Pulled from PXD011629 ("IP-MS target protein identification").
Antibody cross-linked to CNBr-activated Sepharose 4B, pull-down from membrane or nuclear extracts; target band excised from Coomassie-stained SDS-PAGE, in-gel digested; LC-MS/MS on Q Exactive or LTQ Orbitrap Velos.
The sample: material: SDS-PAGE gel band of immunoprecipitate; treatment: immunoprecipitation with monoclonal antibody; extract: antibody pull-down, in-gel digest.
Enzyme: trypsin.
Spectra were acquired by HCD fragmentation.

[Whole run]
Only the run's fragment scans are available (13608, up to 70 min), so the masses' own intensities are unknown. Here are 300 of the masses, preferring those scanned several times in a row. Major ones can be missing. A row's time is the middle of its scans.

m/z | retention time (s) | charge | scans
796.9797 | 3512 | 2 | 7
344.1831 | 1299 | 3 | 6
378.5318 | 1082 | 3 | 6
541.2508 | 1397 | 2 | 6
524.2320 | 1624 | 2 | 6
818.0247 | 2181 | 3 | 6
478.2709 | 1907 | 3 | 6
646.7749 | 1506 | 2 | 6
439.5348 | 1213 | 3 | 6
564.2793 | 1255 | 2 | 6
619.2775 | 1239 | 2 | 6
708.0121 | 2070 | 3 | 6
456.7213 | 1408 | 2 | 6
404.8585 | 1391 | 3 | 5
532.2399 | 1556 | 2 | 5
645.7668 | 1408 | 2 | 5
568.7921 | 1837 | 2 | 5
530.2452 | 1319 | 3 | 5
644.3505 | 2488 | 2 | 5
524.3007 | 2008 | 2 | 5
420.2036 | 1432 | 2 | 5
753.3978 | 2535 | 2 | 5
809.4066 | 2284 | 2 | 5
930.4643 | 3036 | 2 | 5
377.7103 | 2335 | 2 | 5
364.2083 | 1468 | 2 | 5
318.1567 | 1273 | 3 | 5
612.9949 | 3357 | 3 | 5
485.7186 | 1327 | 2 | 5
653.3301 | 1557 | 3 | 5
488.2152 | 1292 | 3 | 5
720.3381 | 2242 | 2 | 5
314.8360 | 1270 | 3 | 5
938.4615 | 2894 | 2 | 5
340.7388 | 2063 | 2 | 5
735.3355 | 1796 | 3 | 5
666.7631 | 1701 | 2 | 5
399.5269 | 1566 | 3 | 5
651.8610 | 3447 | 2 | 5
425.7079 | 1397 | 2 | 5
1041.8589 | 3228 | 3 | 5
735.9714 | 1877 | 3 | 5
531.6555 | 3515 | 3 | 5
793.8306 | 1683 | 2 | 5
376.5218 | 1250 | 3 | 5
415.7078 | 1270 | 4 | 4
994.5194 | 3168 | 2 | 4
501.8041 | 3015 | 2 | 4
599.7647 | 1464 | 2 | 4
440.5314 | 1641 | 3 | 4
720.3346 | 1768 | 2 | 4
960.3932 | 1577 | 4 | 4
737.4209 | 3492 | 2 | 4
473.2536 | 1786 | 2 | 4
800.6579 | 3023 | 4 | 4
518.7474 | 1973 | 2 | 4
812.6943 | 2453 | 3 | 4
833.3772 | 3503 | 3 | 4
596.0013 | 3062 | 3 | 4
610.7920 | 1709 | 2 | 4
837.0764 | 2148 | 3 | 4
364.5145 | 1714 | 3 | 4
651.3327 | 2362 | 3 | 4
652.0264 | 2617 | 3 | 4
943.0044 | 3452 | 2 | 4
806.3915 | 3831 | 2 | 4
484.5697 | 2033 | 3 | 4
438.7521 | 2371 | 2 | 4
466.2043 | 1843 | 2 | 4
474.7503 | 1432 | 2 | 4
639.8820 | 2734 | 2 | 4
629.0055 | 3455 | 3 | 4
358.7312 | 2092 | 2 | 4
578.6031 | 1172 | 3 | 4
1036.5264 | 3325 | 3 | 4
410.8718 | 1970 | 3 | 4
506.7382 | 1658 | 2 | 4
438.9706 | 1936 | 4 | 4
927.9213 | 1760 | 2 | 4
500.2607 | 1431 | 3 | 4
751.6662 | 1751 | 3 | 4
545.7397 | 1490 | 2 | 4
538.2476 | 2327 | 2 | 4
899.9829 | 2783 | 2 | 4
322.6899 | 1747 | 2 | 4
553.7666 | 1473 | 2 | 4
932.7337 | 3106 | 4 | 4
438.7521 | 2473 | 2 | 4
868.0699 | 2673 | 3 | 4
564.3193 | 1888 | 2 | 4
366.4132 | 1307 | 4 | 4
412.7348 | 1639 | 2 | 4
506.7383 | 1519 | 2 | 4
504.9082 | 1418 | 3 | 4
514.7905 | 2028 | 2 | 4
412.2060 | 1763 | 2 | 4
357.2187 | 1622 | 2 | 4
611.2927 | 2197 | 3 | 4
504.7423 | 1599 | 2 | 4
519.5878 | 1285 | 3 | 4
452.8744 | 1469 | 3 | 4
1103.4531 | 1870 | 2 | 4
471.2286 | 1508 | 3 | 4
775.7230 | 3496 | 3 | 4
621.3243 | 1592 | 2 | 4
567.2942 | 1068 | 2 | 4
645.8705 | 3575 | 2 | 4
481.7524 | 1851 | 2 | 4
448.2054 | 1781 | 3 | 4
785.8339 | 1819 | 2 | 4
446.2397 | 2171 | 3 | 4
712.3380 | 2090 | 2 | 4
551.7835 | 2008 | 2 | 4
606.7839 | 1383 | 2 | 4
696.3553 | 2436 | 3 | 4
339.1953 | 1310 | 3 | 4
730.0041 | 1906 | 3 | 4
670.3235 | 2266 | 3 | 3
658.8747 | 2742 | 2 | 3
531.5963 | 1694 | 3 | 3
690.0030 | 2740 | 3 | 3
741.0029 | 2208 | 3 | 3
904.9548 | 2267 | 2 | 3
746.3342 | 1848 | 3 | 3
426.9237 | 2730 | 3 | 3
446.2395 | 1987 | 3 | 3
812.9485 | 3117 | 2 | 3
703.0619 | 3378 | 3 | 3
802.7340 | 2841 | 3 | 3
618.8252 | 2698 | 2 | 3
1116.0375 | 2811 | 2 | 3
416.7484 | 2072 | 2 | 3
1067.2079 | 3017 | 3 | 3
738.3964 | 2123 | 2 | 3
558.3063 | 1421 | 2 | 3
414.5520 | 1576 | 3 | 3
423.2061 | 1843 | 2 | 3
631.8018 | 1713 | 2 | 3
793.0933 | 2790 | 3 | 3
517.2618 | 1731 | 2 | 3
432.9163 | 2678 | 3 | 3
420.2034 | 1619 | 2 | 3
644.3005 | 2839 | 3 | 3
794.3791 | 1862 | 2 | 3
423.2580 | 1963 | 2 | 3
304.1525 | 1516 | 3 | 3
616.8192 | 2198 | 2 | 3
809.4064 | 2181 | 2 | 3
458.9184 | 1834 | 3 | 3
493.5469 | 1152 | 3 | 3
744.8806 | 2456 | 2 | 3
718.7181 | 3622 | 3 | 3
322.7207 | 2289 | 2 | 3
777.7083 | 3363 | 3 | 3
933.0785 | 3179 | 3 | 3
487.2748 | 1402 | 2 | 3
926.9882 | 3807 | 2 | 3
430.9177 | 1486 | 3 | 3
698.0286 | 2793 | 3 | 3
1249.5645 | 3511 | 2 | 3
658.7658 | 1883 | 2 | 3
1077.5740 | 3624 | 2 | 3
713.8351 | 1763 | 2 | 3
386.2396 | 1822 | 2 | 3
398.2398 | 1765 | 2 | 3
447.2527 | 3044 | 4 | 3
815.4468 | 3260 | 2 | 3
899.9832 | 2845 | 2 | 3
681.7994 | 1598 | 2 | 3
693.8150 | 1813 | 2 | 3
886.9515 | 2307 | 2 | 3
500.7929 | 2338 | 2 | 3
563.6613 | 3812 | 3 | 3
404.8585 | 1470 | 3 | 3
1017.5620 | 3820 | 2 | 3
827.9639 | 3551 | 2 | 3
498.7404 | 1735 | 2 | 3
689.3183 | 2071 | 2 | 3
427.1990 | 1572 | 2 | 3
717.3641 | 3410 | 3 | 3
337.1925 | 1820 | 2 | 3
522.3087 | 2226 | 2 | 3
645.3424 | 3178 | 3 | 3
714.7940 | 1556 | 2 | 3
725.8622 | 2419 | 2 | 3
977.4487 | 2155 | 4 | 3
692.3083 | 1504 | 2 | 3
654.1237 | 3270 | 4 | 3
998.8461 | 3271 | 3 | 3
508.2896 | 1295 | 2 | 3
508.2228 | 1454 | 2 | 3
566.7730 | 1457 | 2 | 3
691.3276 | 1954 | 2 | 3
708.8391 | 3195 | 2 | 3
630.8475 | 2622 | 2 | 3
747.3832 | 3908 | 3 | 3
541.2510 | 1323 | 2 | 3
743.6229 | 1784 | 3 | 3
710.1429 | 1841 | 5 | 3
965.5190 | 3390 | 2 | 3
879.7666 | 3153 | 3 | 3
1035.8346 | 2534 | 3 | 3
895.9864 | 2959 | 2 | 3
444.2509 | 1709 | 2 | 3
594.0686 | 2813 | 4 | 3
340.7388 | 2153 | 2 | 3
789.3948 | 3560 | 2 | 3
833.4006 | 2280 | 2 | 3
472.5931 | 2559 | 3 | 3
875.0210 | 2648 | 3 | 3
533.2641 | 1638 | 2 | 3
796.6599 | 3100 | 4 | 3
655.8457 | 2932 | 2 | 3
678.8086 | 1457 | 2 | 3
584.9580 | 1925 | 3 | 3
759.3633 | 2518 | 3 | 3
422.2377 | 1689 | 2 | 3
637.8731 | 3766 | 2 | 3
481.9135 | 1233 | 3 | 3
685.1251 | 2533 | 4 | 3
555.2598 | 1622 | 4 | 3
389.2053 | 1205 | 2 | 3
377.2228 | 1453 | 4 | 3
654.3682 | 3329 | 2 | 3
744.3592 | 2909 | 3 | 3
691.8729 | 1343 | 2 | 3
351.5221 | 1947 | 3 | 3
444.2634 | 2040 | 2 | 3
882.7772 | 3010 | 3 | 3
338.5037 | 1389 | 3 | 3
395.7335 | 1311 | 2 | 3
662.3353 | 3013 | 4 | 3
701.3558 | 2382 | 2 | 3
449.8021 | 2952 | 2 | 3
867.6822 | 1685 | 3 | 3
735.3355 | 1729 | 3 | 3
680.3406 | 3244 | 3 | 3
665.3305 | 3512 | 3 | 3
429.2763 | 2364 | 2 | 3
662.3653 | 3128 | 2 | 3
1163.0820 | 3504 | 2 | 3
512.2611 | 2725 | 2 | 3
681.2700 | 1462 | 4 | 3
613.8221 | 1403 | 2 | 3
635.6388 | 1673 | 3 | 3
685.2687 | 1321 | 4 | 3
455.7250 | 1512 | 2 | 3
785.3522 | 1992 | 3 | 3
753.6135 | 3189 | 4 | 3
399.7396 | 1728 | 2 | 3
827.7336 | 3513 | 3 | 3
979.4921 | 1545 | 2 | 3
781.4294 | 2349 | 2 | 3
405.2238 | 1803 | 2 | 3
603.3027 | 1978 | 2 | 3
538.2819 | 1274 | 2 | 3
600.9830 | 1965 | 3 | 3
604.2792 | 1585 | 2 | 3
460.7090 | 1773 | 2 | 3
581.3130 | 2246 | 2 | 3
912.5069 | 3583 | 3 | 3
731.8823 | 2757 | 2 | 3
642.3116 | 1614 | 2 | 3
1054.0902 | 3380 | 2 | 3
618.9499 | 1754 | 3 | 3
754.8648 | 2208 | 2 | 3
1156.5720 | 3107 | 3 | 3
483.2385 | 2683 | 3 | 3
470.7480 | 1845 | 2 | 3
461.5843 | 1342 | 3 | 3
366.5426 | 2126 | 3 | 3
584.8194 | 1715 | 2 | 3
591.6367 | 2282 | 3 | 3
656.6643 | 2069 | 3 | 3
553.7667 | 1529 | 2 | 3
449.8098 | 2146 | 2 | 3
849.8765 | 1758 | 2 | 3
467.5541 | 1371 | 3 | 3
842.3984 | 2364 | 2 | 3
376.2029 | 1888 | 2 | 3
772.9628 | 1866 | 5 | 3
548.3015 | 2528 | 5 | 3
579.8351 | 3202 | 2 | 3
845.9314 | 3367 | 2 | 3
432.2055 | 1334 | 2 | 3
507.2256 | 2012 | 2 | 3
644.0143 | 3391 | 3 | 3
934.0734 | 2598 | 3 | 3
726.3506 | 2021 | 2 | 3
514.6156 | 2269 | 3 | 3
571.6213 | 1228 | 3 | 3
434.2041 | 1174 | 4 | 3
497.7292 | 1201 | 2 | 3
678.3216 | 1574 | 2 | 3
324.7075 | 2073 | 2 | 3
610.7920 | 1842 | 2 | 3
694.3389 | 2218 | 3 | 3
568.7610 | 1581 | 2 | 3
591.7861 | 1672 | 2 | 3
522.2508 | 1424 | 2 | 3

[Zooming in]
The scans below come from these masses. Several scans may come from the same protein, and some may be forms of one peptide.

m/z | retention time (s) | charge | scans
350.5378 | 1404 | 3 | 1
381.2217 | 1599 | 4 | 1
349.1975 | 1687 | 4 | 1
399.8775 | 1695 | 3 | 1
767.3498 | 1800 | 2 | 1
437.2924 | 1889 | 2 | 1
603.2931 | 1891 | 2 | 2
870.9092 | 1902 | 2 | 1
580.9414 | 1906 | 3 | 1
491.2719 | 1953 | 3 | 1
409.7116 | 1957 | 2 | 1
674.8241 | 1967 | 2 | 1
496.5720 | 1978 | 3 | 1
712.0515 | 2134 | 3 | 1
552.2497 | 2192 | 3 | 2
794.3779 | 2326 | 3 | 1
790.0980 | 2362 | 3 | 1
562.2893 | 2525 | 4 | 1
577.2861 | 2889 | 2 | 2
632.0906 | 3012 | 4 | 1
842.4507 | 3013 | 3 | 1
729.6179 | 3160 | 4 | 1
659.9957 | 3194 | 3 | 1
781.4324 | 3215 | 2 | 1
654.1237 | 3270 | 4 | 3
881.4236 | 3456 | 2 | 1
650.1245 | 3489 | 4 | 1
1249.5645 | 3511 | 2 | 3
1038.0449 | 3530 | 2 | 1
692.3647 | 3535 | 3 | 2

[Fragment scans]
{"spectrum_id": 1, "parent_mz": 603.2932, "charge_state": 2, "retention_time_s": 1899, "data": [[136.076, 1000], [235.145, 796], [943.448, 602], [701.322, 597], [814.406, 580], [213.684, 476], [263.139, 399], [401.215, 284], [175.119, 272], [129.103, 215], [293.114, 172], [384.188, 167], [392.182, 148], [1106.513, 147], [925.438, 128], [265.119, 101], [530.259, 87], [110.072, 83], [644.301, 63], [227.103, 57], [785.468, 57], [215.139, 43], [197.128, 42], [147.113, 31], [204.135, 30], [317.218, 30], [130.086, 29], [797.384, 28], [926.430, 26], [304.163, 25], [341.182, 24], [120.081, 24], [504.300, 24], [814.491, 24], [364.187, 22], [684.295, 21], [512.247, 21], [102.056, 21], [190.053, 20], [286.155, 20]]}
What each peak is: {"175.119": "y1 +R", "304.163": "y2 +E", "401.215": "y3 +P", "530.259": "y4 +E", "644.301": "y5 +N", "701.322": "y6 +G", "814.406": "y7 +L", "943.448": "y8 +E", "1106.513": "y9 +Y", "263.139": "b2 +VY", "392.182": "b3 +E", "286.155": "y2-H2O", "384.188": "y3-NH3", "512.247": "y4-H2O", "684.295": "y6-NH3", "797.384": "y7-NH3", "925.438": "y8-H2O", "926.430": "y8-NH3", "235.145": "a2", "364.187": "a3", "227.103": "int(EP)", "265.119": "int(YE-CO)", "293.114": "int(YE)", "102.056": "imm E", "136.076": "imm Y"}
Proposed sequence: VYELGNEPER, almost certain
Protein: AT-rich interactive domain-containing protein 1B (ARID1B, Q8NFD5, Homo sapiens)

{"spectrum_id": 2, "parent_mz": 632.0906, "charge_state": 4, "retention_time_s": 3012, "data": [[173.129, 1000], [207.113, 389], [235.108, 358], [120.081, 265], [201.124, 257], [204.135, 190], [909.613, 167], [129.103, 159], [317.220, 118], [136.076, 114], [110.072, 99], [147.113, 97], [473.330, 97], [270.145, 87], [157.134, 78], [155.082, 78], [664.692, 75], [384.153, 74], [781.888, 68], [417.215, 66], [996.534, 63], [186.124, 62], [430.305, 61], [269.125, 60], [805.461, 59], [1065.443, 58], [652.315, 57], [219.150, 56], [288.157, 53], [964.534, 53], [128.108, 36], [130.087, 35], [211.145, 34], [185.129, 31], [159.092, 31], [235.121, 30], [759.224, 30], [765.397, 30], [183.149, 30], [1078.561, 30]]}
What each peak is: {"147.113": "y1 +K", "204.135": "y2 +G", "317.220": "y3 +L", "430.305": "y4 +I", "909.613": "y9", "996.534": "y19^2+", "664.692": "y19^3+", "201.124": "b2 +SL", "288.157": "b3 +S", "129.103": "y1-H2O", "130.087": "y1-NH3", "186.124": "y2-H2O", "964.534": "y19-CH4SO^2+", "270.145": "b3-H2O", "417.215": "b4-H2O", "173.129": "a2", "155.082": "int(PG)", "207.113": "int(SF-CO)", "235.108": "int(SF)", "235.121": "int(HP)", "269.125": "int(PGN)", "384.153": "int(PGND)", "110.072": "imm H", "120.081": "imm F"}
Proposed sequence: SLSFVPGNDAEM[Oxidation]SKHPGLVLILGK, highly likely
Protein: AT-rich interactive domain-containing protein 1B (ARID1B, Q8NFD5, Homo sapiens)

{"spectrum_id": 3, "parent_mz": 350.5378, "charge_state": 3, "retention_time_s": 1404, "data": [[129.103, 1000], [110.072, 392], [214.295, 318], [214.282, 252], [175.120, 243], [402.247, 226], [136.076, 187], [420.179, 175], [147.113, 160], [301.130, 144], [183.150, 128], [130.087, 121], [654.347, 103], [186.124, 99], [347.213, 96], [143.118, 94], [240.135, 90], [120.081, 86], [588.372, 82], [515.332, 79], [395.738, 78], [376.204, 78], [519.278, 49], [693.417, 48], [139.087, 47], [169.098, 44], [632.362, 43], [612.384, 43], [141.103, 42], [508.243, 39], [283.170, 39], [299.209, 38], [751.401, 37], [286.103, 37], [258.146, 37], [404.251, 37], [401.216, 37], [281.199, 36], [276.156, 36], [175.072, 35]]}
What each peak is: {"147.113": "y1 +K", "276.156": "y2 +E", "404.251": "y3 +K", "654.347": "y5 +SY", "751.401": "y6 +P", "376.204": "y6^2+", "186.124": "b2 +GK", "299.209": "b3 +L", "129.103": "y1-H2O", "130.087": "y1-NH3", "258.146": "y2-H2O", "169.098": "b2-NH3", "281.199": "b3-H2O", "141.103": "b3-H2O^2+", "508.243": "int(SYKE)", "136.076": "imm Y"}
Proposed sequence: GKLPSYKEK, almost certain
Protein: Cleavage stimulation factor subunit 3 (CSTF3, Q12996, Homo sapiens)

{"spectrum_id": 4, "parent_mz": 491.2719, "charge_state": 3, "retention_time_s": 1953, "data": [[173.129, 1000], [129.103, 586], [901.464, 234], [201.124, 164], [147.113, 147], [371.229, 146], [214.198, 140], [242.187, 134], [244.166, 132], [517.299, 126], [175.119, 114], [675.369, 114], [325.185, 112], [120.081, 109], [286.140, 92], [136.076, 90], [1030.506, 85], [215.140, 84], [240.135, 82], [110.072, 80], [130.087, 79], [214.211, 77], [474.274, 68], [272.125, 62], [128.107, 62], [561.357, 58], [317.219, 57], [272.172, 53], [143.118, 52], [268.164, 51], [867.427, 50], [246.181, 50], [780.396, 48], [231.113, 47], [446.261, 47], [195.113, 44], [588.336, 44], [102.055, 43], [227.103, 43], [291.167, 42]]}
What each peak is: {"147.113": "y1 +K", "246.181": "y2 +V", "317.219": "y3 +A", "446.261": "y4 +E", "517.299": "y5 +A", "588.336": "y6 +A", "675.369": "y7 +S", "901.464": "y9 +PE", "1030.506": "y10 +E", "201.124": "b2 +SI", "129.103": "y1-H2O", "130.087": "y1-NH3", "173.129": "a2", "227.103": "int(EP)", "242.187": "int(IK)", "272.125": "int(AAE)", "371.229": "int(IKE)", "102.055": "imm E"}
Proposed sequence: SIIKEPESAAEAVK, almost certain
Protein: ATP-dependent clpX-like chaperone, mitochondrial (CLPX, O76031, Homo sapiens)

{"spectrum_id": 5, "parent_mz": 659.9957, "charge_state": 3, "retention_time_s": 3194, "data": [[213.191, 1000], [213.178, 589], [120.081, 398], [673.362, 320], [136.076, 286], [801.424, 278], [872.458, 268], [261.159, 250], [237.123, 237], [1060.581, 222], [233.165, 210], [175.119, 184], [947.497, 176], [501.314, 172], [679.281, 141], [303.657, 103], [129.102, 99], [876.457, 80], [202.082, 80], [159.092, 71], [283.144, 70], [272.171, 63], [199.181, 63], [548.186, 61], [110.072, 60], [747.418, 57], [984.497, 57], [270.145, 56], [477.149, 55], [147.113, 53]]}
What each peak is: {"175.119": "y1 +R", "501.314": "y5", "673.362": "y7 +GD", "801.424": "y8 +Q", "872.458": "y9 +A", "679.281": "b6", "477.149": "b4-H2O", "548.186": "b5-H2O"}
Proposed sequence: EM[Oxidation]SMALLSNLAQGDALAAR, about even; else EMSM[Oxidation]ALLSNLAQGDALAAR, about even
The doubt is over which residue is modified.
Protein: AT-rich interactive domain-containing protein 1B (ARID1B, Q8NFD5, Homo sapiens)

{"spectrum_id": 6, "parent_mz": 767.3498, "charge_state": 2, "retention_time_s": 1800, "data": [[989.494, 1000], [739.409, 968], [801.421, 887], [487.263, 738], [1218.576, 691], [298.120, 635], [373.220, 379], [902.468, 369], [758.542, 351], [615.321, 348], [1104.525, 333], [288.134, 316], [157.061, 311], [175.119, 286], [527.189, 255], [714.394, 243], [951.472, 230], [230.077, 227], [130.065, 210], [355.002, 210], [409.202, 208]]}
What each peak is: {"175.119": "y1 +R", "373.220": "y3 +PT", "487.263": "y4 +N", "615.321": "y5 +Q", "714.394": "y6 +V", "801.421": "y7 +S", "902.468": "y8 +T", "989.494": "y9 +S", "1104.525": "y10 +D", "1218.576": "y11 +N", "298.120": "b2-H2O", "527.189": "b4-H2O", "288.134": "a2", "230.077": "int(ND)"}
Proposed sequence: EWNDSTSVQNPTR, almost certain
Protein: Deoxynucleoside triphosphate triphosphohydrolase SAMHD1 (SAMHD1, Q9Y3Z3, Homo sapiens)

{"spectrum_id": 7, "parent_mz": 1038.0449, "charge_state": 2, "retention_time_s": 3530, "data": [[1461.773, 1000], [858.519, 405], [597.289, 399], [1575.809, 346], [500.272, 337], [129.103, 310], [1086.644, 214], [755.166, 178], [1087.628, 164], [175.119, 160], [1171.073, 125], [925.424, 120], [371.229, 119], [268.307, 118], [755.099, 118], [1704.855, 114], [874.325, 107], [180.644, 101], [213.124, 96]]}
What each peak is: {"175.119": "y1 +R", "858.519": "y7", "1086.644": "y9 +LD", "1461.773": "y12 +PYD", "1575.809": "y13 +N", "1704.855": "y14 +E", "371.229": "b3 +KLE", "500.272": "b4 +E", "597.289": "b5-NH3"}
Proposed sequence: KLEENPYDLDAWSILIR, highly likely
Protein: Cleavage stimulation factor subunit 3 (CSTF3, Q12996, Homo sapiens)

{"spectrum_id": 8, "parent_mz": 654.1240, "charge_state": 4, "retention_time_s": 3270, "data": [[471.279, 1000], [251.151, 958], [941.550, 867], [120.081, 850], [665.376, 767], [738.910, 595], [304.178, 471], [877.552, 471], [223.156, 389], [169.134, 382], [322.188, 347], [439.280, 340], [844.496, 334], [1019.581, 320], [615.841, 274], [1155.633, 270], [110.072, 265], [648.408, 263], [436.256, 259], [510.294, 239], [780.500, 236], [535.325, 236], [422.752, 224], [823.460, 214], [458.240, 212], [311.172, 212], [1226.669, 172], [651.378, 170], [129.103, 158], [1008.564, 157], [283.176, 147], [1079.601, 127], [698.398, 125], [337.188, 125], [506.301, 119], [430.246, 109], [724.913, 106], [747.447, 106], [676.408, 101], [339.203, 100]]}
What each peak is: {"506.301": "y4", "676.408": "y6 +AV", "747.447": "y7 +A", "844.496": "y8 +P", "422.752": "y8^2+", "941.550": "y9 +P", "471.279": "y9^2+", "251.151": "b2 +HL", "322.188": "b3 +A", "823.460": "b8", "1019.581": "b10 +PV", "510.294": "b10^2+", "615.841": "b13^2+ +PGG", "665.376": "b14^2+ +V", "738.910": "b15^2+ +F", "129.103": "y1-H2O", "780.500": "y8-CH4SO", "877.552": "y9-CH4SO", "439.280": "y9-CH4SO^2+", "304.178": "b3-H2O", "1155.633": "b12-H2O", "223.156": "a2", "311.172": "int(VPGG)", "337.188": "int(PPAA)", "339.203": "int(PAAV)", "436.256": "int(PPAAV)", "458.240": "int(PGGVF)", "535.325": "int(PPAAVV)", "110.072": "imm H", "120.081": "imm F"}
Proposed sequence: HLAPPGLHPVPGGVFPVPPAAVVLM[Oxidation]K, highly likely
Protein: Cleavage stimulation factor subunit 3 (CSTF3, Q12996, Homo sapiens)

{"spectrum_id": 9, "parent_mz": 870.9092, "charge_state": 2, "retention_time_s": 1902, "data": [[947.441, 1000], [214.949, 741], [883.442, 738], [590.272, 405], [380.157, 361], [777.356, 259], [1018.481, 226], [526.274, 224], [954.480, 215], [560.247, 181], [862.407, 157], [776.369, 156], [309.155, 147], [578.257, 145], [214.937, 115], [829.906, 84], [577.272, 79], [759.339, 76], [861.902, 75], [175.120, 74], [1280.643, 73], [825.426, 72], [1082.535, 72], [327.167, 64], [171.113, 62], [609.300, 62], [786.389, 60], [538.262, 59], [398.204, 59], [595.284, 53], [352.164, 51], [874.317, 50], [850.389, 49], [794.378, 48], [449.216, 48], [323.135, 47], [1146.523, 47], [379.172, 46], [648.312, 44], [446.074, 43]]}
What each peak is: {"175.120": "y1 +R", "590.272": "y5", "850.389": "y7 +PY", "947.441": "y8 +P", "1018.481": "y9 +A", "595.284": "b7", "794.378": "b9 +QA", "526.274": "y5-CH4SO", "786.389": "y7-CH4SO", "883.442": "y8-CH4SO", "954.480": "y9-CH4SO", "1082.535": "y10-CH4SO", "1280.643": "y12-CH4SO", "323.135": "b4-NH3", "379.172": "b5-H2O", "380.157": "b5-NH3", "577.272": "b7-H2O", "578.257": "b7-NH3", "776.369": "b9-H2O", "777.356": "b9-NH3", "861.902": "parent-H2O^2+", "309.155": "int(PGGP)", "327.167": "int(PTQ)", "398.204": "int(PTQA)", "538.262": "int(PGGPTQ)"}
Proposed sequence: QGPGGPTQAPPYPGM[Oxidation]NR, highly likely
Protein: AT-rich interactive domain-containing protein 1B (ARID1B, Q8NFD5, Homo sapiens)

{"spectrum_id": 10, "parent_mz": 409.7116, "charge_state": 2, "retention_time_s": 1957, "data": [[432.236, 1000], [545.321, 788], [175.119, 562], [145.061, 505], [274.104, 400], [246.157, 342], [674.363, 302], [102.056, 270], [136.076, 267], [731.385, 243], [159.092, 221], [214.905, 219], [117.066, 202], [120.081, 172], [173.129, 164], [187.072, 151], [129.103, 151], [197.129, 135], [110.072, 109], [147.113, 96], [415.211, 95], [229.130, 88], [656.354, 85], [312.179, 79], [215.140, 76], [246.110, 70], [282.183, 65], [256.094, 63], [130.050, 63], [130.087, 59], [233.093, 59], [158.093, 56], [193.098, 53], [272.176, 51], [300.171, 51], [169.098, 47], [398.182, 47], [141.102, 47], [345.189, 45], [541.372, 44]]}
What each peak is: {"175.119": "y1 +R", "246.157": "y2 +A", "432.236": "y3 +W", "545.321": "y4 +I", "674.363": "y5 +E", "731.385": "y6 +G", "145.061": "b2 +SG", "274.104": "b3 +E", "158.093": "y1-NH3", "229.130": "y2-NH3", "415.211": "y3-NH3", "656.354": "y5-H2O", "256.094": "b3-H2O", "117.066": "a2", "246.110": "a3", "187.072": "int(GE)", "272.176": "int(IW-CO)", "300.171": "int(IW)", "102.056": "imm E", "159.092": "imm W"}
Proposed sequence: SGEIWAR, almost certain
Protein: Cleavage stimulation factor subunit 3 (CSTF3, Q12996, Homo sapiens)

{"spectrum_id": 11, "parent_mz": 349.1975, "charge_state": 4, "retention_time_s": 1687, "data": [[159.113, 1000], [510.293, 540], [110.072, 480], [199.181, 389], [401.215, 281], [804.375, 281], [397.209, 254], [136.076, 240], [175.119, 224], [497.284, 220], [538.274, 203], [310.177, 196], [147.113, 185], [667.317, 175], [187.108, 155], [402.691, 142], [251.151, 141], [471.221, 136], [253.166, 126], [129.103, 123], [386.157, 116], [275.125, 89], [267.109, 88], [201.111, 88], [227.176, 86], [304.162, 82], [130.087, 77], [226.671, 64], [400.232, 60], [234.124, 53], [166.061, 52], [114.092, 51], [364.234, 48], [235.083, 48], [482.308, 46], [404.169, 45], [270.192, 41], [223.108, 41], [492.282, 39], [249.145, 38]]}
What each peak is: {"175.119": "y1 +R", "304.162": "y2 +E", "401.215": "y3 +P", "201.111": "y3^2+", "538.274": "y4 +H", "667.317": "y5 +E", "223.108": "y5^3+", "804.375": "y6 +H", "402.691": "y6^2+", "471.221": "y7^2+ +H", "227.176": "b2 +LI", "364.234": "b6^2+", "497.284": "b8^2+ +EH", "199.181": "a2", "251.151": "int(LH)", "267.109": "int(HE)", "275.125": "int(HH)", "386.157": "int(HHE-H2O)", "404.169": "int(HHE)", "110.072": "imm H"}
Proposed sequence: LILLHHEHPER, almost certain
Protein: AT-rich interactive domain-containing protein 1B (ARID1B, Q8NFD5, Homo sapiens)

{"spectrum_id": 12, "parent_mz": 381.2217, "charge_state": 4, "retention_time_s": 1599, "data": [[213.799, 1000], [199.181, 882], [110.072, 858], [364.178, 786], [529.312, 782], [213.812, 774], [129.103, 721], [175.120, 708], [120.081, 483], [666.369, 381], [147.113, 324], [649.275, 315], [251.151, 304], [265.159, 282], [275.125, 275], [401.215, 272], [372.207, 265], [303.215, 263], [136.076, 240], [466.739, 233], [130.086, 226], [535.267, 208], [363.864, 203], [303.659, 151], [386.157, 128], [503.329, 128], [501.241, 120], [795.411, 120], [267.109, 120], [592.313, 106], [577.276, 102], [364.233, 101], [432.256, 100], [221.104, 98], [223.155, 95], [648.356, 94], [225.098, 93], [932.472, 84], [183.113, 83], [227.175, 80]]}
Against scan 11, the neutral mass is about 128.10 Da heavier. Shared peaks include scan 11's b2 and b6^2+. Shifted by that mass, divided by the ion's charge: scan 11's y1 to 303.215 (y2 here), y2 to 432.256 (y3 here), y3 to 529.312 (y4 here), y3^2+ to 265.159 (y4^2+ here), y4 to 666.369 (y5 here).
What each peak is: {"147.113": "y1 +K", "303.215": "y2 +R", "432.256": "y3 +E", "529.312": "y4 +P", "265.159": "y4^2+", "666.369": "y5 +H", "795.411": "y6 +E", "932.472": "y7 +H", "466.739": "y7^2+", "535.267": "y8^2+ +H", "648.356": "y10^2+ +LL", "227.175": "b2 +LI", "364.233": "b6^2+", "129.103": "y1-H2O", "130.086": "y1-NH3", "199.181": "a2", "110.072": "imm H"}
Proposed sequence: LILLHHEHPERK, almost certain
Protein: AT-rich interactive domain-containing protein 1B (ARID1B, Q8NFD5, Homo sapiens)

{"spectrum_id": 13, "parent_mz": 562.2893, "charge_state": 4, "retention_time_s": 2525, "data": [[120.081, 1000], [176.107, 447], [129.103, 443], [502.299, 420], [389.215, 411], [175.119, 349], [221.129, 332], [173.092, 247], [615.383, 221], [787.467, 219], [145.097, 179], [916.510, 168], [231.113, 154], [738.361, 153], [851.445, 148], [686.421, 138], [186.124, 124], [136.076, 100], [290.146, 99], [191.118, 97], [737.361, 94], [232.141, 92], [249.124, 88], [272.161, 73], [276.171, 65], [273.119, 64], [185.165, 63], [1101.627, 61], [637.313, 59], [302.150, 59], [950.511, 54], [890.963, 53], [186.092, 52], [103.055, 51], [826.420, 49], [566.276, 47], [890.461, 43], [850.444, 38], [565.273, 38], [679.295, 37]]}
What each peak is: {"175.119": "y1 +R", "290.146": "y2 +D", "389.215": "y3 +V", "502.299": "y4 +L", "615.383": "y5 +L", "686.421": "y6 +A", "787.467": "y7 +T", "916.510": "y8 +E", "1101.627": "y10 +GK", "826.420": "y14^2+", "890.461": "y15^2+ +K", "249.124": "b2 +FT", "273.119": "y2-NH3", "231.113": "b2-H2O", "302.150": "b3-H2O", "221.129": "a2", "145.097": "int(TA-CO)", "173.092": "int(TA)", "186.124": "int(GK)", "276.171": "int(FK)", "120.081": "imm F", "136.076": "imm Y", "890.963": "y15^2+ 13C"}
Proposed sequence: FTAFKEEYEGKETALLVDR, almost certain
Protein: Cleavage stimulation factor subunit 3 (CSTF3, Q12996, Homo sapiens)

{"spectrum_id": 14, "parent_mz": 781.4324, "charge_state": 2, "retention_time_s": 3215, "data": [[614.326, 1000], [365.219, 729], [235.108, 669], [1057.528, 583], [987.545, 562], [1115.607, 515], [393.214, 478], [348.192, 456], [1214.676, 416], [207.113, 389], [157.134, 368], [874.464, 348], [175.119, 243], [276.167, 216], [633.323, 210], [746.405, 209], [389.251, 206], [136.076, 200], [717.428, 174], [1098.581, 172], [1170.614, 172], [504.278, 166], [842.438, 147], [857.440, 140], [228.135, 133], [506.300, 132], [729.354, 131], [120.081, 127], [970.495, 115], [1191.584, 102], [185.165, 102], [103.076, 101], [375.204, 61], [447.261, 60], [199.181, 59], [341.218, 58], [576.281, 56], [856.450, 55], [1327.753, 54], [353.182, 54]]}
What each peak is: {"175.119": "y1 +R", "276.167": "y2 +T", "389.251": "y3 +L", "504.278": "y4 +D", "633.323": "y5 +E", "746.405": "y6 +I", "874.464": "y7 +Q", "987.545": "y8 +L", "1115.607": "y9 +Q", "1214.676": "y10 +V", "1327.753": "y11 +I", "235.108": "b2 +AY", "348.192": "b3 +I", "447.261": "b4 +V", "856.450": "y7-H2O", "857.440": "y7-NH3", "1098.581": "y9-NH3", "207.113": "a2", "228.135": "int(VQ)", "341.218": "int(IVQ)", "136.076": "imm Y"}
Proposed sequence: AYIVQLQIEDLTR, almost certain
Protein: Splicing factor 1 (SF1, Q15637, Homo sapiens)

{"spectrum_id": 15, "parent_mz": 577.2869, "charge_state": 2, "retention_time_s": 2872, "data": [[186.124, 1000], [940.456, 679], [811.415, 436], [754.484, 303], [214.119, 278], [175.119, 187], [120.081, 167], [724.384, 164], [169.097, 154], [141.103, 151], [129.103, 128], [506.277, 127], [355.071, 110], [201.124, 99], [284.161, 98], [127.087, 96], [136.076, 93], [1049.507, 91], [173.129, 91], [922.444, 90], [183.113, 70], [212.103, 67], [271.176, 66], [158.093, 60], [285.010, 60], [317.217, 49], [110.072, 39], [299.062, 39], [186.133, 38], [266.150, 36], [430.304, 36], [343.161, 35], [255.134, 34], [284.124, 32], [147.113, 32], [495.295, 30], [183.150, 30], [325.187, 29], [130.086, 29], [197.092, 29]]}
What each peak is: {"175.119": "y1 +R", "506.277": "y4 +SML", "724.384": "y6 +FA", "811.415": "y7 +S", "940.456": "y8 +E", "214.119": "b2 +NV", "343.161": "b3 +E", "158.093": "y1-NH3", "271.176": "y2-NH3", "922.444": "y8-H2O", "197.092": "b2-NH3", "186.124": "a2", "120.081": "imm F"}
Proposed sequence: NVESFASMLR, almost certain
Protein: Small ribosomal subunit protein bS1m (MRPS28, Q9Y2Q9, Homo sapiens)

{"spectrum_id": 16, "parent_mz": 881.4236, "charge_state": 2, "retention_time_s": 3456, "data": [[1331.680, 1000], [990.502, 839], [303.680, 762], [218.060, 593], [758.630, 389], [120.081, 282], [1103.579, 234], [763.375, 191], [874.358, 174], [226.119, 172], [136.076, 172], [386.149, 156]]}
What each peak is: {"763.375": "y5", "990.502": "y7 +NI", "1103.579": "y8 +I", "1331.680": "y10 +PM", "218.060": "b2 +GC[Carbamidomethyl]"}
Proposed sequence: GC[Carbamidomethyl]VNPMINIEQLW[Dioxidation]R, less likely
Protein: Cleavage stimulation factor subunit 3 (CSTF3, Q12996, Homo sapiens), if the peptide is right

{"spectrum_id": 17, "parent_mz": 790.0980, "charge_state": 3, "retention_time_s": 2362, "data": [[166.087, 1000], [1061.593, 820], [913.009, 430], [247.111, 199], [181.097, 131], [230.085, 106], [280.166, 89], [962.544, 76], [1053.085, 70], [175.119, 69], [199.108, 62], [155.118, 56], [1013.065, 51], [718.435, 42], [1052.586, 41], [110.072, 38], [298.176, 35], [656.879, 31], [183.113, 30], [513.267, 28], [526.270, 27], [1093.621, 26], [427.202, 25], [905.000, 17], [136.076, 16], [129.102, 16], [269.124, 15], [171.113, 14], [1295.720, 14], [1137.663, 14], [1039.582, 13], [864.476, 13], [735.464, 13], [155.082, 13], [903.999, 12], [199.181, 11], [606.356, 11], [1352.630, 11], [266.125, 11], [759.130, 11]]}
What each peak is: {"175.119": "y1 +R", "735.464": "y6", "606.356": "y11^2+", "656.879": "y12^2+ +T", "864.476": "y16^2+", "913.009": "y17^2+ +P", "962.544": "y18^2+ +V", "1013.065": "y19^2+ +T", "1061.593": "y20^2+ +P", "247.111": "b2 +VM[Oxidation]", "718.435": "y6-NH3", "1137.663": "y10-NH3", "1295.720": "y12-NH3", "903.999": "y17-H2O^2+", "1052.586": "y20-H2O^2+", "1053.085": "y20-NH3^2+", "183.113": "b2-CH4SO", "280.166": "b3-CH4SO", "427.202": "b4-H2O", "526.270": "b5-H2O", "155.082": "int(GP)", "171.113": "int(PT-CO)", "181.097": "int(PT-H2O)", "199.108": "int(PT)", "298.176": "int(PTV)", "513.267": "int(PTSQV)"}
Proposed sequence: VM[Oxidation]PTVPTSQVTGPPPQPPPIRR, highly likely
Protein: AT-rich interactive domain-containing protein 1B (ARID1B, Q8NFD5, Homo sapiens)

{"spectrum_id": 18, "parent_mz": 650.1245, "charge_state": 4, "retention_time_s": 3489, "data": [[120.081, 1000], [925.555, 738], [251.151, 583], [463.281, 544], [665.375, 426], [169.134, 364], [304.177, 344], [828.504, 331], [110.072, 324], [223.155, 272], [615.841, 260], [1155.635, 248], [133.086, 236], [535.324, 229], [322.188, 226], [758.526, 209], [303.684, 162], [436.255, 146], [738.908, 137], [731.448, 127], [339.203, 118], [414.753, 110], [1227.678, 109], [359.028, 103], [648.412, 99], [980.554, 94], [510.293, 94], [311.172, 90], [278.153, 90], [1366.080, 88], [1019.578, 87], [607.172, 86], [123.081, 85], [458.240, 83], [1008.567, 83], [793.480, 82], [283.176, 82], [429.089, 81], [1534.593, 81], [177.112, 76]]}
Against scan 8, this peptide measures about 16.00 Da lighter. Shared peaks include scan 8's b2, b3, b10, b10^2+, b13^2+, b14^2+ and b15^2+. Moved by the same mass, divided by the ion's charge: that scan's y7 to 731.448, y8 to 828.504, y8^2+ to 414.753, y9 to 925.555, y9^2+ to 463.281.
What each peak is: {"278.153": "y2 +MK", "731.448": "y7", "828.504": "y8 +P", "414.753": "y8^2+", "925.555": "y9 +P", "463.281": "y9^2+", "251.151": "b2 +HL", "322.188": "b3 +A", "1019.578": "b10", "510.293": "b10^2+", "615.841": "b13^2+ +PGG", "665.375": "b14^2+ +V", "738.908": "b15^2+ +F", "304.177": "b3-H2O", "1155.635": "b12-H2O", "223.155": "a2", "311.172": "int(VPGG)", "339.203": "int(PAAV)", "436.255": "int(PPAAV)", "458.240": "int(PGGVF)", "535.324": "int(PPAAVV)", "110.072": "imm H", "120.081": "imm F"}
Proposed sequence: HLAPPGLHPVPGGVFPVPPAAVVLMK, highly likely
Protein: Cleavage stimulation factor subunit 3 (CSTF3, Q12996, Homo sapiens)

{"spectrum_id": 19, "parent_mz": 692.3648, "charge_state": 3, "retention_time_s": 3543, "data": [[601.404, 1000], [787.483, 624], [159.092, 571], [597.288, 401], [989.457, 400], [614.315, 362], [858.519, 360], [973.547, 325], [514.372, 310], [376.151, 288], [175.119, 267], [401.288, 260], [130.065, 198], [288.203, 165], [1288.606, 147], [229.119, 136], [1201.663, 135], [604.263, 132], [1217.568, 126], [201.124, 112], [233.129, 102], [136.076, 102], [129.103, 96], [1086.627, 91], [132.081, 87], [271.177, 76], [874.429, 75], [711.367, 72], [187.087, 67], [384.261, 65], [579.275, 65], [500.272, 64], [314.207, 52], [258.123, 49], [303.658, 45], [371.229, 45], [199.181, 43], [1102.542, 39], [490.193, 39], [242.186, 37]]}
The same neutral mass as scan 7, at another charge and at about the same time. The peaks in common include scan 7's b3, b4, y1, y7 and y9.
What each peak is: {"175.119": "y1 +R", "288.203": "y2 +I", "401.288": "y3 +L", "514.372": "y4 +I", "601.404": "y5 +S", "787.483": "y6 +W", "858.519": "y7 +A", "973.547": "y8 +D", "1086.627": "y9 +L", "1201.663": "y10 +D", "242.186": "b2 +KL", "371.229": "b3 +E", "500.272": "b4 +E", "614.315": "b5 +N", "711.367": "b6 +P", "874.429": "b7 +Y", "989.457": "b8 +D", "1102.542": "b9 +L", "1217.568": "b10 +D", "1288.606": "b11 +A", "271.177": "y2-NH3", "384.261": "y3-NH3", "597.288": "b5-NH3", "201.124": "int(SI)", "229.119": "int(DL)", "258.123": "int(AW)", "314.207": "int(SIL)", "376.151": "int(PYD)", "490.193": "int(NPYD)", "604.263": "int(PYDLD)", "136.076": "imm Y", "159.092": "imm W"}
Proposed sequence: KLEENPYDLDAWSILIR, almost certain
Protein: Cleavage stimulation factor subunit 3 (CSTF3, Q12996, Homo sapiens)

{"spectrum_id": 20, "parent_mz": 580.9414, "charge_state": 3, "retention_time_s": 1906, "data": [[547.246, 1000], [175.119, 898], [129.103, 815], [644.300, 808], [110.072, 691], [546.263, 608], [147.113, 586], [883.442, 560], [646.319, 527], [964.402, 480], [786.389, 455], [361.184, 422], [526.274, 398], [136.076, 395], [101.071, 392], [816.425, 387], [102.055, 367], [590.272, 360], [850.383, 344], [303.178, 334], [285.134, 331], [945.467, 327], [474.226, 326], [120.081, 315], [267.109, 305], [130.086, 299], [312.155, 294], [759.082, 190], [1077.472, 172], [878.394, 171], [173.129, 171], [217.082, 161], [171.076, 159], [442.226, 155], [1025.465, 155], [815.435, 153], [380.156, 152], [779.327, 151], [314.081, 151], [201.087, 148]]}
Same neutral mass as scan 9, at another charge and at about the same time. Shared peaks include scan 9's y1, y5 and y7.
What each peak is: {"175.119": "y1 +R", "590.272": "y5", "850.383": "y7 +PY", "474.226": "y8^2+ +P", "526.274": "y5-CH4SO", "786.389": "y7-CH4SO", "883.442": "y8-CH4SO", "442.226": "y8-CH4SO^2+", "380.156": "b5-NH3", "101.071": "a1", "136.076": "imm Y"}
Proposed sequence: QGPGGPTQAPPYPGM[Oxidation]NR, highly likely
Protein: AT-rich interactive domain-containing protein 1B (ARID1B, Q8NFD5, Homo sapiens)

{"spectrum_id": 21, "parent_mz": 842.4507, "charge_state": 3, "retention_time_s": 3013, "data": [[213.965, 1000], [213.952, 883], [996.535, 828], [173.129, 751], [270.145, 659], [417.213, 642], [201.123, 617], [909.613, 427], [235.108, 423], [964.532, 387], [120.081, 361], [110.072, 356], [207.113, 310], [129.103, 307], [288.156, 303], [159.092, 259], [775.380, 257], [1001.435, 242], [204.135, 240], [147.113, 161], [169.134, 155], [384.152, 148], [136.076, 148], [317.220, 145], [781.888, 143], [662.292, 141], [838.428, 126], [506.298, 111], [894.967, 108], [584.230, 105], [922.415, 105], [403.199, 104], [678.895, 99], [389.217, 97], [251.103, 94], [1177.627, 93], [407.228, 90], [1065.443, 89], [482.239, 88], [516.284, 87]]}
Same neutral mass as scan 2, at another charge and at about the same time. The peaks in common include that scan's b2, b3, y1, y2, y3, y9 and y19^2+.
What each peak is: {"147.113": "y1 +K", "204.135": "y2 +G", "317.220": "y3 +L", "909.613": "y9", "996.535": "y19^2+", "201.123": "b2 +SL", "288.156": "b3 +S", "129.103": "y1-H2O", "964.532": "y19-CH4SO^2+", "270.145": "b3-H2O", "417.213": "b4-H2O", "516.284": "b5-H2O", "173.129": "a2", "207.113": "int(SF-CO)", "235.108": "int(SF)", "384.152": "int(PGND)", "584.230": "int(PGNDAE)", "110.072": "imm H", "120.081": "imm F"}
Proposed sequence: SLSFVPGNDAEM[Oxidation]SKHPGLVLILGK, highly likely
Protein: AT-rich interactive domain-containing protein 1B (ARID1B, Q8NFD5, Homo sapiens)

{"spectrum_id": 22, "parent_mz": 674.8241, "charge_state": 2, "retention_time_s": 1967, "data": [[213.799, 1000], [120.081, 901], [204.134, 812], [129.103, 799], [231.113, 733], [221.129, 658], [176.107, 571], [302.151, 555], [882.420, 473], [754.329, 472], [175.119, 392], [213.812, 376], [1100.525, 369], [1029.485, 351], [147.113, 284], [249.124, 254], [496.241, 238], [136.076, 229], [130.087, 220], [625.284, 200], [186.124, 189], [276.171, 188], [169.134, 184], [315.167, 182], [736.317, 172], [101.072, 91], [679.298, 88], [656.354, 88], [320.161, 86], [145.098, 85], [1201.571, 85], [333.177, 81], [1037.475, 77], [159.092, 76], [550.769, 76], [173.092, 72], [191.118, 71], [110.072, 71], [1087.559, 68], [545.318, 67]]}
What each peak is: {"147.113": "y1 +K", "204.134": "y2 +G", "333.177": "y3 +E", "496.241": "y4 +Y", "625.284": "y5 +E", "754.329": "y6 +E", "882.420": "y7 +K", "1029.485": "y8 +F", "1100.525": "y9 +A", "550.769": "y9^2+", "1201.571": "y10 +T", "249.124": "b2 +FT", "320.161": "b3 +A", "129.103": "y1-H2O", "130.087": "y1-NH3", "186.124": "y2-H2O", "315.167": "y3-H2O", "736.317": "y6-H2O", "231.113": "b2-H2O", "302.151": "b3-H2O", "221.129": "a2", "145.098": "int(TA-CO)", "173.092": "int(TA)", "276.171": "int(FK)", "120.081": "imm F", "136.076": "imm Y"}
Proposed sequence: FTAFKEEYEGK, almost certain
Protein: Cleavage stimulation factor subunit 3 (CSTF3, Q12996, Homo sapiens)

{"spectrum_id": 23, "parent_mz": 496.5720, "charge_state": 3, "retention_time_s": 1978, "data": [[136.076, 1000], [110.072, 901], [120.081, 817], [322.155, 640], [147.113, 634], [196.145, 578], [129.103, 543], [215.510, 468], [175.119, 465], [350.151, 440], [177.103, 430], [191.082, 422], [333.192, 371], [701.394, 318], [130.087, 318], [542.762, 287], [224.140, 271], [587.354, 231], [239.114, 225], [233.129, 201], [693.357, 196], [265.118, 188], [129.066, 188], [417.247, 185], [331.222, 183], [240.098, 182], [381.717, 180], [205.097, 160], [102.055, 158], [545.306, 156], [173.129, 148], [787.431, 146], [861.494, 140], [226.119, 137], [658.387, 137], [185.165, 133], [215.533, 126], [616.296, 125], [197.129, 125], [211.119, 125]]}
What each peak is: {"175.119": "y1 +R", "331.222": "y2 +R", "542.762": "y9^2+", "616.296": "y10^2+ +F", "239.114": "b2-H2O", "240.098": "b2-NH3", "120.081": "imm F", "136.076": "imm Y"}
Proposed sequence: QQFPYGASYDRR, highly likely
Protein: AT-rich interactive domain-containing protein 1B (ARID1B, Q8NFD5, Homo sapiens)

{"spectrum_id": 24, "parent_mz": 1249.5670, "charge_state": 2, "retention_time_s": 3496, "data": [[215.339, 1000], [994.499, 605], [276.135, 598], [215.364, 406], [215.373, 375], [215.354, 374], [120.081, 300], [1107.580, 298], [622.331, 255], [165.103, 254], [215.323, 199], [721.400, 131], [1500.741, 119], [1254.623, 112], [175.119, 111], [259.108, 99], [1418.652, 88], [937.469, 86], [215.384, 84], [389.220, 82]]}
What each peak is: none
Proposed sequence: no reliable match

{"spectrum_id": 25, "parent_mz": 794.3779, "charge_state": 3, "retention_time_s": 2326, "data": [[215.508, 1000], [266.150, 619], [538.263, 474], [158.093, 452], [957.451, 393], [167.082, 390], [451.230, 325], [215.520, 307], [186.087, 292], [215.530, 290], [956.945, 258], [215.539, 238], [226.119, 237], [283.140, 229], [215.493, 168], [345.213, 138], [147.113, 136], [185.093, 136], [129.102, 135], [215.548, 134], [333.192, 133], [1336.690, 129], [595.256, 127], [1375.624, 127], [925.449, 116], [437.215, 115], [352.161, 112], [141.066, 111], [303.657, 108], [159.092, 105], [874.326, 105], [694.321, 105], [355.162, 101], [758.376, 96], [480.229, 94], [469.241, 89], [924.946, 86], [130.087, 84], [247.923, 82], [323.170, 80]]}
What each peak is: {"147.113": "y1 +K", "333.192": "y2 +W", "480.229": "y3 +M[Oxidation]", "595.256": "y4 +D", "694.321": "y5 +V", "1375.624": "y11", "956.945": "y16^2+", "186.087": "b2 +NA", "283.140": "b3 +P", "469.241": "b5 +SV", "129.102": "y1-H2O", "130.087": "y1-NH3", "924.946": "y16-CH4SO^2+", "352.161": "b4-H2O", "451.230": "b5-H2O", "158.093": "a2", "323.170": "int(PPQ)", "355.162": "int(PQE)", "437.215": "int(PPQN)", "538.263": "int(PPQNT)", "159.092": "imm W", "925.449": "y16-CH4SO^2+ 13C", "957.451": "y16^2+ 13C"}
Proposed sequence: NAPSVPPQNTPQEAQQVDM[Oxidation]WK, highly likely
Protein: Cleavage stimulation factor subunit 3 (CSTF3, Q12996, Homo sapiens)

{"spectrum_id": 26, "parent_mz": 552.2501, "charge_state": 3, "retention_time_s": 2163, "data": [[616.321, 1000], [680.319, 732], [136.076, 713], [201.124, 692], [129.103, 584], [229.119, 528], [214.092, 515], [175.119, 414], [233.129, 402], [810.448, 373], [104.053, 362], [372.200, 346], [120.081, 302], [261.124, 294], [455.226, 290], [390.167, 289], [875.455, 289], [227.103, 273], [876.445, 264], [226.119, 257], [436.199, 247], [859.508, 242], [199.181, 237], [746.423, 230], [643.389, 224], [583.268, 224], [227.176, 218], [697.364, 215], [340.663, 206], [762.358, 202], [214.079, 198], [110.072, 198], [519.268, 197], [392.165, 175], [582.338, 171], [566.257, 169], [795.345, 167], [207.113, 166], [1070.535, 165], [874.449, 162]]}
What each peak is: {"175.119": "y1 +R", "436.199": "y4 +GGM[Oxidation]", "583.268": "y5 +F", "680.319": "y6 +P", "340.663": "y6^2+", "795.345": "y7 +D", "762.358": "y13^2+", "392.165": "b3 +MPY", "372.200": "y4-CH4SO", "519.268": "y5-CH4SO", "616.321": "y6-CH4SO", "1070.535": "y10-CH4SO", "390.167": "int(PYE)", "455.226": "int(PNKD)", "104.053": "imm M", "120.081": "imm F", "136.076": "imm Y"}
Proposed sequence: MPYEPNKDPFGGM[Oxidation]R, almost certain
Protein: AT-rich interactive domain-containing protein 1B (ARID1B, Q8NFD5, Homo sapiens)

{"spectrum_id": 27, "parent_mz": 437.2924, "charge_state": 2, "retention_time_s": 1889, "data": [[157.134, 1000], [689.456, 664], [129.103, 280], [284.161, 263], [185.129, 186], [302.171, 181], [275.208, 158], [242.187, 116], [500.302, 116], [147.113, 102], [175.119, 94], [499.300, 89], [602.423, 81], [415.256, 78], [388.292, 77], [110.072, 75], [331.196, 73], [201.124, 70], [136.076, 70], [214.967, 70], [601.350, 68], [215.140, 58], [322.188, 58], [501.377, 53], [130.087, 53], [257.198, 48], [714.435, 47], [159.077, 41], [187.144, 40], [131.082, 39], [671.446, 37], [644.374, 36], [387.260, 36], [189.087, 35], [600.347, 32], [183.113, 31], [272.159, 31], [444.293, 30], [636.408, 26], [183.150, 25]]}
What each peak is: {"147.113": "y1 +K", "275.208": "y2 +K", "388.292": "y3 +L", "501.377": "y4 +L", "602.423": "y5 +T", "689.456": "y6 +S", "185.129": "b2 +AI", "272.159": "b3 +S", "129.103": "y1-H2O", "130.087": "y1-NH3", "257.198": "y2-H2O", "671.446": "y6-H2O", "157.134": "a2", "183.113": "int(IS-H2O)", "187.144": "int(TL-CO)", "189.087": "int(ST)", "201.124": "int(IS)", "215.140": "int(TL)", "242.187": "int(LK)", "284.161": "int(IST-H2O)", "302.171": "int(IST)", "415.256": "int(ISTL)"}
Proposed sequence: AISTLLKK, almost certain
Protein: Cleavage stimulation factor subunit 3 (CSTF3, Q12996, Homo sapiens)

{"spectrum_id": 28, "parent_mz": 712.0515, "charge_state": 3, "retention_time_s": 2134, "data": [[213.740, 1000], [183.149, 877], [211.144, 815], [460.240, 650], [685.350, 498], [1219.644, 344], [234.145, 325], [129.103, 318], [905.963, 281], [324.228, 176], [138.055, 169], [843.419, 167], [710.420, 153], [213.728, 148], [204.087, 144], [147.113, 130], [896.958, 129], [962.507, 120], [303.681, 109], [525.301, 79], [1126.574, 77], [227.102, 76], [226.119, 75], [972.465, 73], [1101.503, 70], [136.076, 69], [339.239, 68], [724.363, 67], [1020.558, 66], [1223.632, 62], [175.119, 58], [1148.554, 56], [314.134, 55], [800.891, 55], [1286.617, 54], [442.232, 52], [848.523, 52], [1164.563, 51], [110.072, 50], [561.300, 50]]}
What each peak is: {"147.113": "y1 +K", "234.145": "y2 +S", "460.240": "y4 +PE", "685.350": "y6 +PQ", "843.419": "y8 +GT", "972.465": "y9 +E", "1101.503": "y10 +E", "1286.617": "y12 +GK", "800.891": "y15^2+ +KAD", "905.963": "y17^2+ +PL", "962.507": "y18^2+ +L", "211.144": "b2 +LP", "324.228": "b3 +L", "848.523": "b8", "129.103": "y1-H2O", "442.232": "y4-H2O", "896.958": "y17-H2O^2+", "183.149": "a2", "226.119": "int(PQ)", "227.102": "int(PE)", "314.134": "int(PES)", "339.239": "int(PLK)", "525.301": "int(PLKAD)"}
Proposed sequence: LPLPLKADGKEEGTPQPESK, almost certain
Protein: AT-rich interactive domain-containing protein 1B (ARID1B, Q8NFD5, Homo sapiens)

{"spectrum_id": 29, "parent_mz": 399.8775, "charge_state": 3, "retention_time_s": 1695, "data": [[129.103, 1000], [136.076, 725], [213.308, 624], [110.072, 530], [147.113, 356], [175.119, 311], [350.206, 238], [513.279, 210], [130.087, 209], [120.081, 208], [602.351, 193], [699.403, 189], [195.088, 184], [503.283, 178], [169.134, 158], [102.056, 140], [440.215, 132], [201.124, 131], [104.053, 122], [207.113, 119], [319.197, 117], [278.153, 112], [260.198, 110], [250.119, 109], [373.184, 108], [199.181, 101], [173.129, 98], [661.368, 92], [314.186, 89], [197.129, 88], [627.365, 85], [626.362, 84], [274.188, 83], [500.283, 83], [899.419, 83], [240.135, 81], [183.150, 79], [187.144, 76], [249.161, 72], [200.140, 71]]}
What each peak is: {"147.113": "y1 +K", "278.153": "y2 +M", "899.419": "y7", "129.103": "y1-H2O", "130.087": "y1-NH3", "102.056": "imm E", "104.053": "imm M", "136.076": "imm Y"}
Proposed sequence: VAKEYETVMK, more likely than not
Protein: Cleavage stimulation factor subunit 3 (CSTF3, Q12996, Homo sapiens), if the peptide is right

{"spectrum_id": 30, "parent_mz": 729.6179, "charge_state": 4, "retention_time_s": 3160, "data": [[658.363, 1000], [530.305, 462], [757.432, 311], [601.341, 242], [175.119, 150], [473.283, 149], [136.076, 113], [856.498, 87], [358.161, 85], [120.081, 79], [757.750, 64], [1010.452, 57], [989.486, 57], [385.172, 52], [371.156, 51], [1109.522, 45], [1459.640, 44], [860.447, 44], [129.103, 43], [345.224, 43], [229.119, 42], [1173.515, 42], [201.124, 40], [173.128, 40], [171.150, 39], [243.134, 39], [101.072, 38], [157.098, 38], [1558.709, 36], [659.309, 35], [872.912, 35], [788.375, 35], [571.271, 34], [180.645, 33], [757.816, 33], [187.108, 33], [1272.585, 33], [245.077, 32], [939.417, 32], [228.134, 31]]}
What each peak is: {"175.119": "y1 +R", "345.224": "y3 +GL", "473.283": "y5 +GA", "530.305": "y6 +G", "601.341": "y7 +A", "658.363": "y8 +G", "757.432": "y9 +V", "856.498": "y10 +V", "187.108": "b2 +VS", "788.375": "b8", "371.156": "b4-H2O", "571.271": "b6-H2O", "129.103": "int(VG-CO)", "157.098": "int(VG)", "173.128": "int(SI-CO)", "201.124": "int(SI)", "228.134": "int(VGA)", "101.072": "imm Q", "120.081": "imm F", "136.076": "imm Y"}
Proposed sequence: VSDSISAQYPVVDHEFDAVVVGAGGAGLR, highly likely
Protein: Succinate dehydrogenase [ubiquinone] flavoprotein subunit, mitochondrial (SDHA, P31040, Homo sapiens)

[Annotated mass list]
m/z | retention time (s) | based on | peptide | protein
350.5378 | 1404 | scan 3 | GKLPSYKEK | CSTF3
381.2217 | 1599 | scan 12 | LILLHHEHPERK | ARID1B
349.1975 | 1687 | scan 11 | LILLHHEHPER | ARID1B
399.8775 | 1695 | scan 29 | VAKEYETVMK (uncertain) | CSTF3, if the peptide is right
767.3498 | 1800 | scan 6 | EWNDSTSVQNPTR | SAMHD1
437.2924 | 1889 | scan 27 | AISTLLKK | CSTF3
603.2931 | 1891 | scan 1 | VYELGNEPER | ARID1B
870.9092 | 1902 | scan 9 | QGPGGPTQAPPYPGM[Oxidation]NR | ARID1B
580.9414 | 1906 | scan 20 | QGPGGPTQAPPYPGM[Oxidation]NR | ARID1B
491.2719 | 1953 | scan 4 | SIIKEPESAAEAVK | CLPX
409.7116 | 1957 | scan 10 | SGEIWAR | CSTF3
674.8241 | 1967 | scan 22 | FTAFKEEYEGK | CSTF3
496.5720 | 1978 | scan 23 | QQFPYGASYDRR | ARID1B
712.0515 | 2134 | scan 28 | LPLPLKADGKEEGTPQPESK | ARID1B
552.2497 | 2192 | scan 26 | MPYEPNKDPFGGM[Oxidation]R | ARID1B
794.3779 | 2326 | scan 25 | NAPSVPPQNTPQEAQQVDM[Oxidation]WK | CSTF3
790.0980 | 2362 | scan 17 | VM[Oxidation]PTVPTSQVTGPPPQPPPIRR | ARID1B
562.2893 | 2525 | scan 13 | FTAFKEEYEGKETALLVDR | CSTF3
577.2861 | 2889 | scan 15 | NVESFASMLR | MRPS28
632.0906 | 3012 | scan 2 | SLSFVPGNDAEM[Oxidation]SKHPGLVLILGK | ARID1B
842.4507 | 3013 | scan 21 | SLSFVPGNDAEM[Oxidation]SKHPGLVLILGK | ARID1B
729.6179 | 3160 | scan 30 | VSDSISAQYPVVDHEFDAVVVGAGGAGLR | SDHA
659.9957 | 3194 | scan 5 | EM[Oxidation]SMALLSNLAQGDALAAR (site uncertain) | ARID1B
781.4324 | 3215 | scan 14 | AYIVQLQIEDLTR | SF1
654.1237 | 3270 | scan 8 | HLAPPGLHPVPGGVFPVPPAAVVLM[Oxidation]K | CSTF3
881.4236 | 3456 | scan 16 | GC[Carbamidomethyl]VNPMINIEQLW[Dioxidation]R (only a guess) | CSTF3, if the peptide is right
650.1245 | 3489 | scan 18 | HLAPPGLHPVPGGVFPVPPAAVVLMK | CSTF3
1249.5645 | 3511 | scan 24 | unlabelled | -
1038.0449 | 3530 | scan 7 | KLEENPYDLDAWSILIR | CSTF3
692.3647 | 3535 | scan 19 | KLEENPYDLDAWSILIR | CSTF3

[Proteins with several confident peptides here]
- Scans 1, 2, 5, 9, 11, 12, 17, 20, 21, 23, 26 and 28: 10 peptides of AT-rich interactive domain-containing protein 1B (ARID1B, Q8NFD5, Homo sapiens). These scans cover residues 1094-1113, 1130-1139, 1343-1356, 1397-1408, 1549-1565, 1653-1674, 2024-2059 and 2199-2217 of its 2319 residues.
- Scans 3, 7, 8, 10, 13, 18, 19, 22, 25 and 27: 8 peptides of Cleavage stimulation factor subunit 3 (CSTF3, Q12996, Homo sapiens). These scans cover residues 24-40, 113-121, 233-253, 331-338, 481-487, 509-527 and 596-621 of its 717 residues. Scans 16 and 29 may belong here too.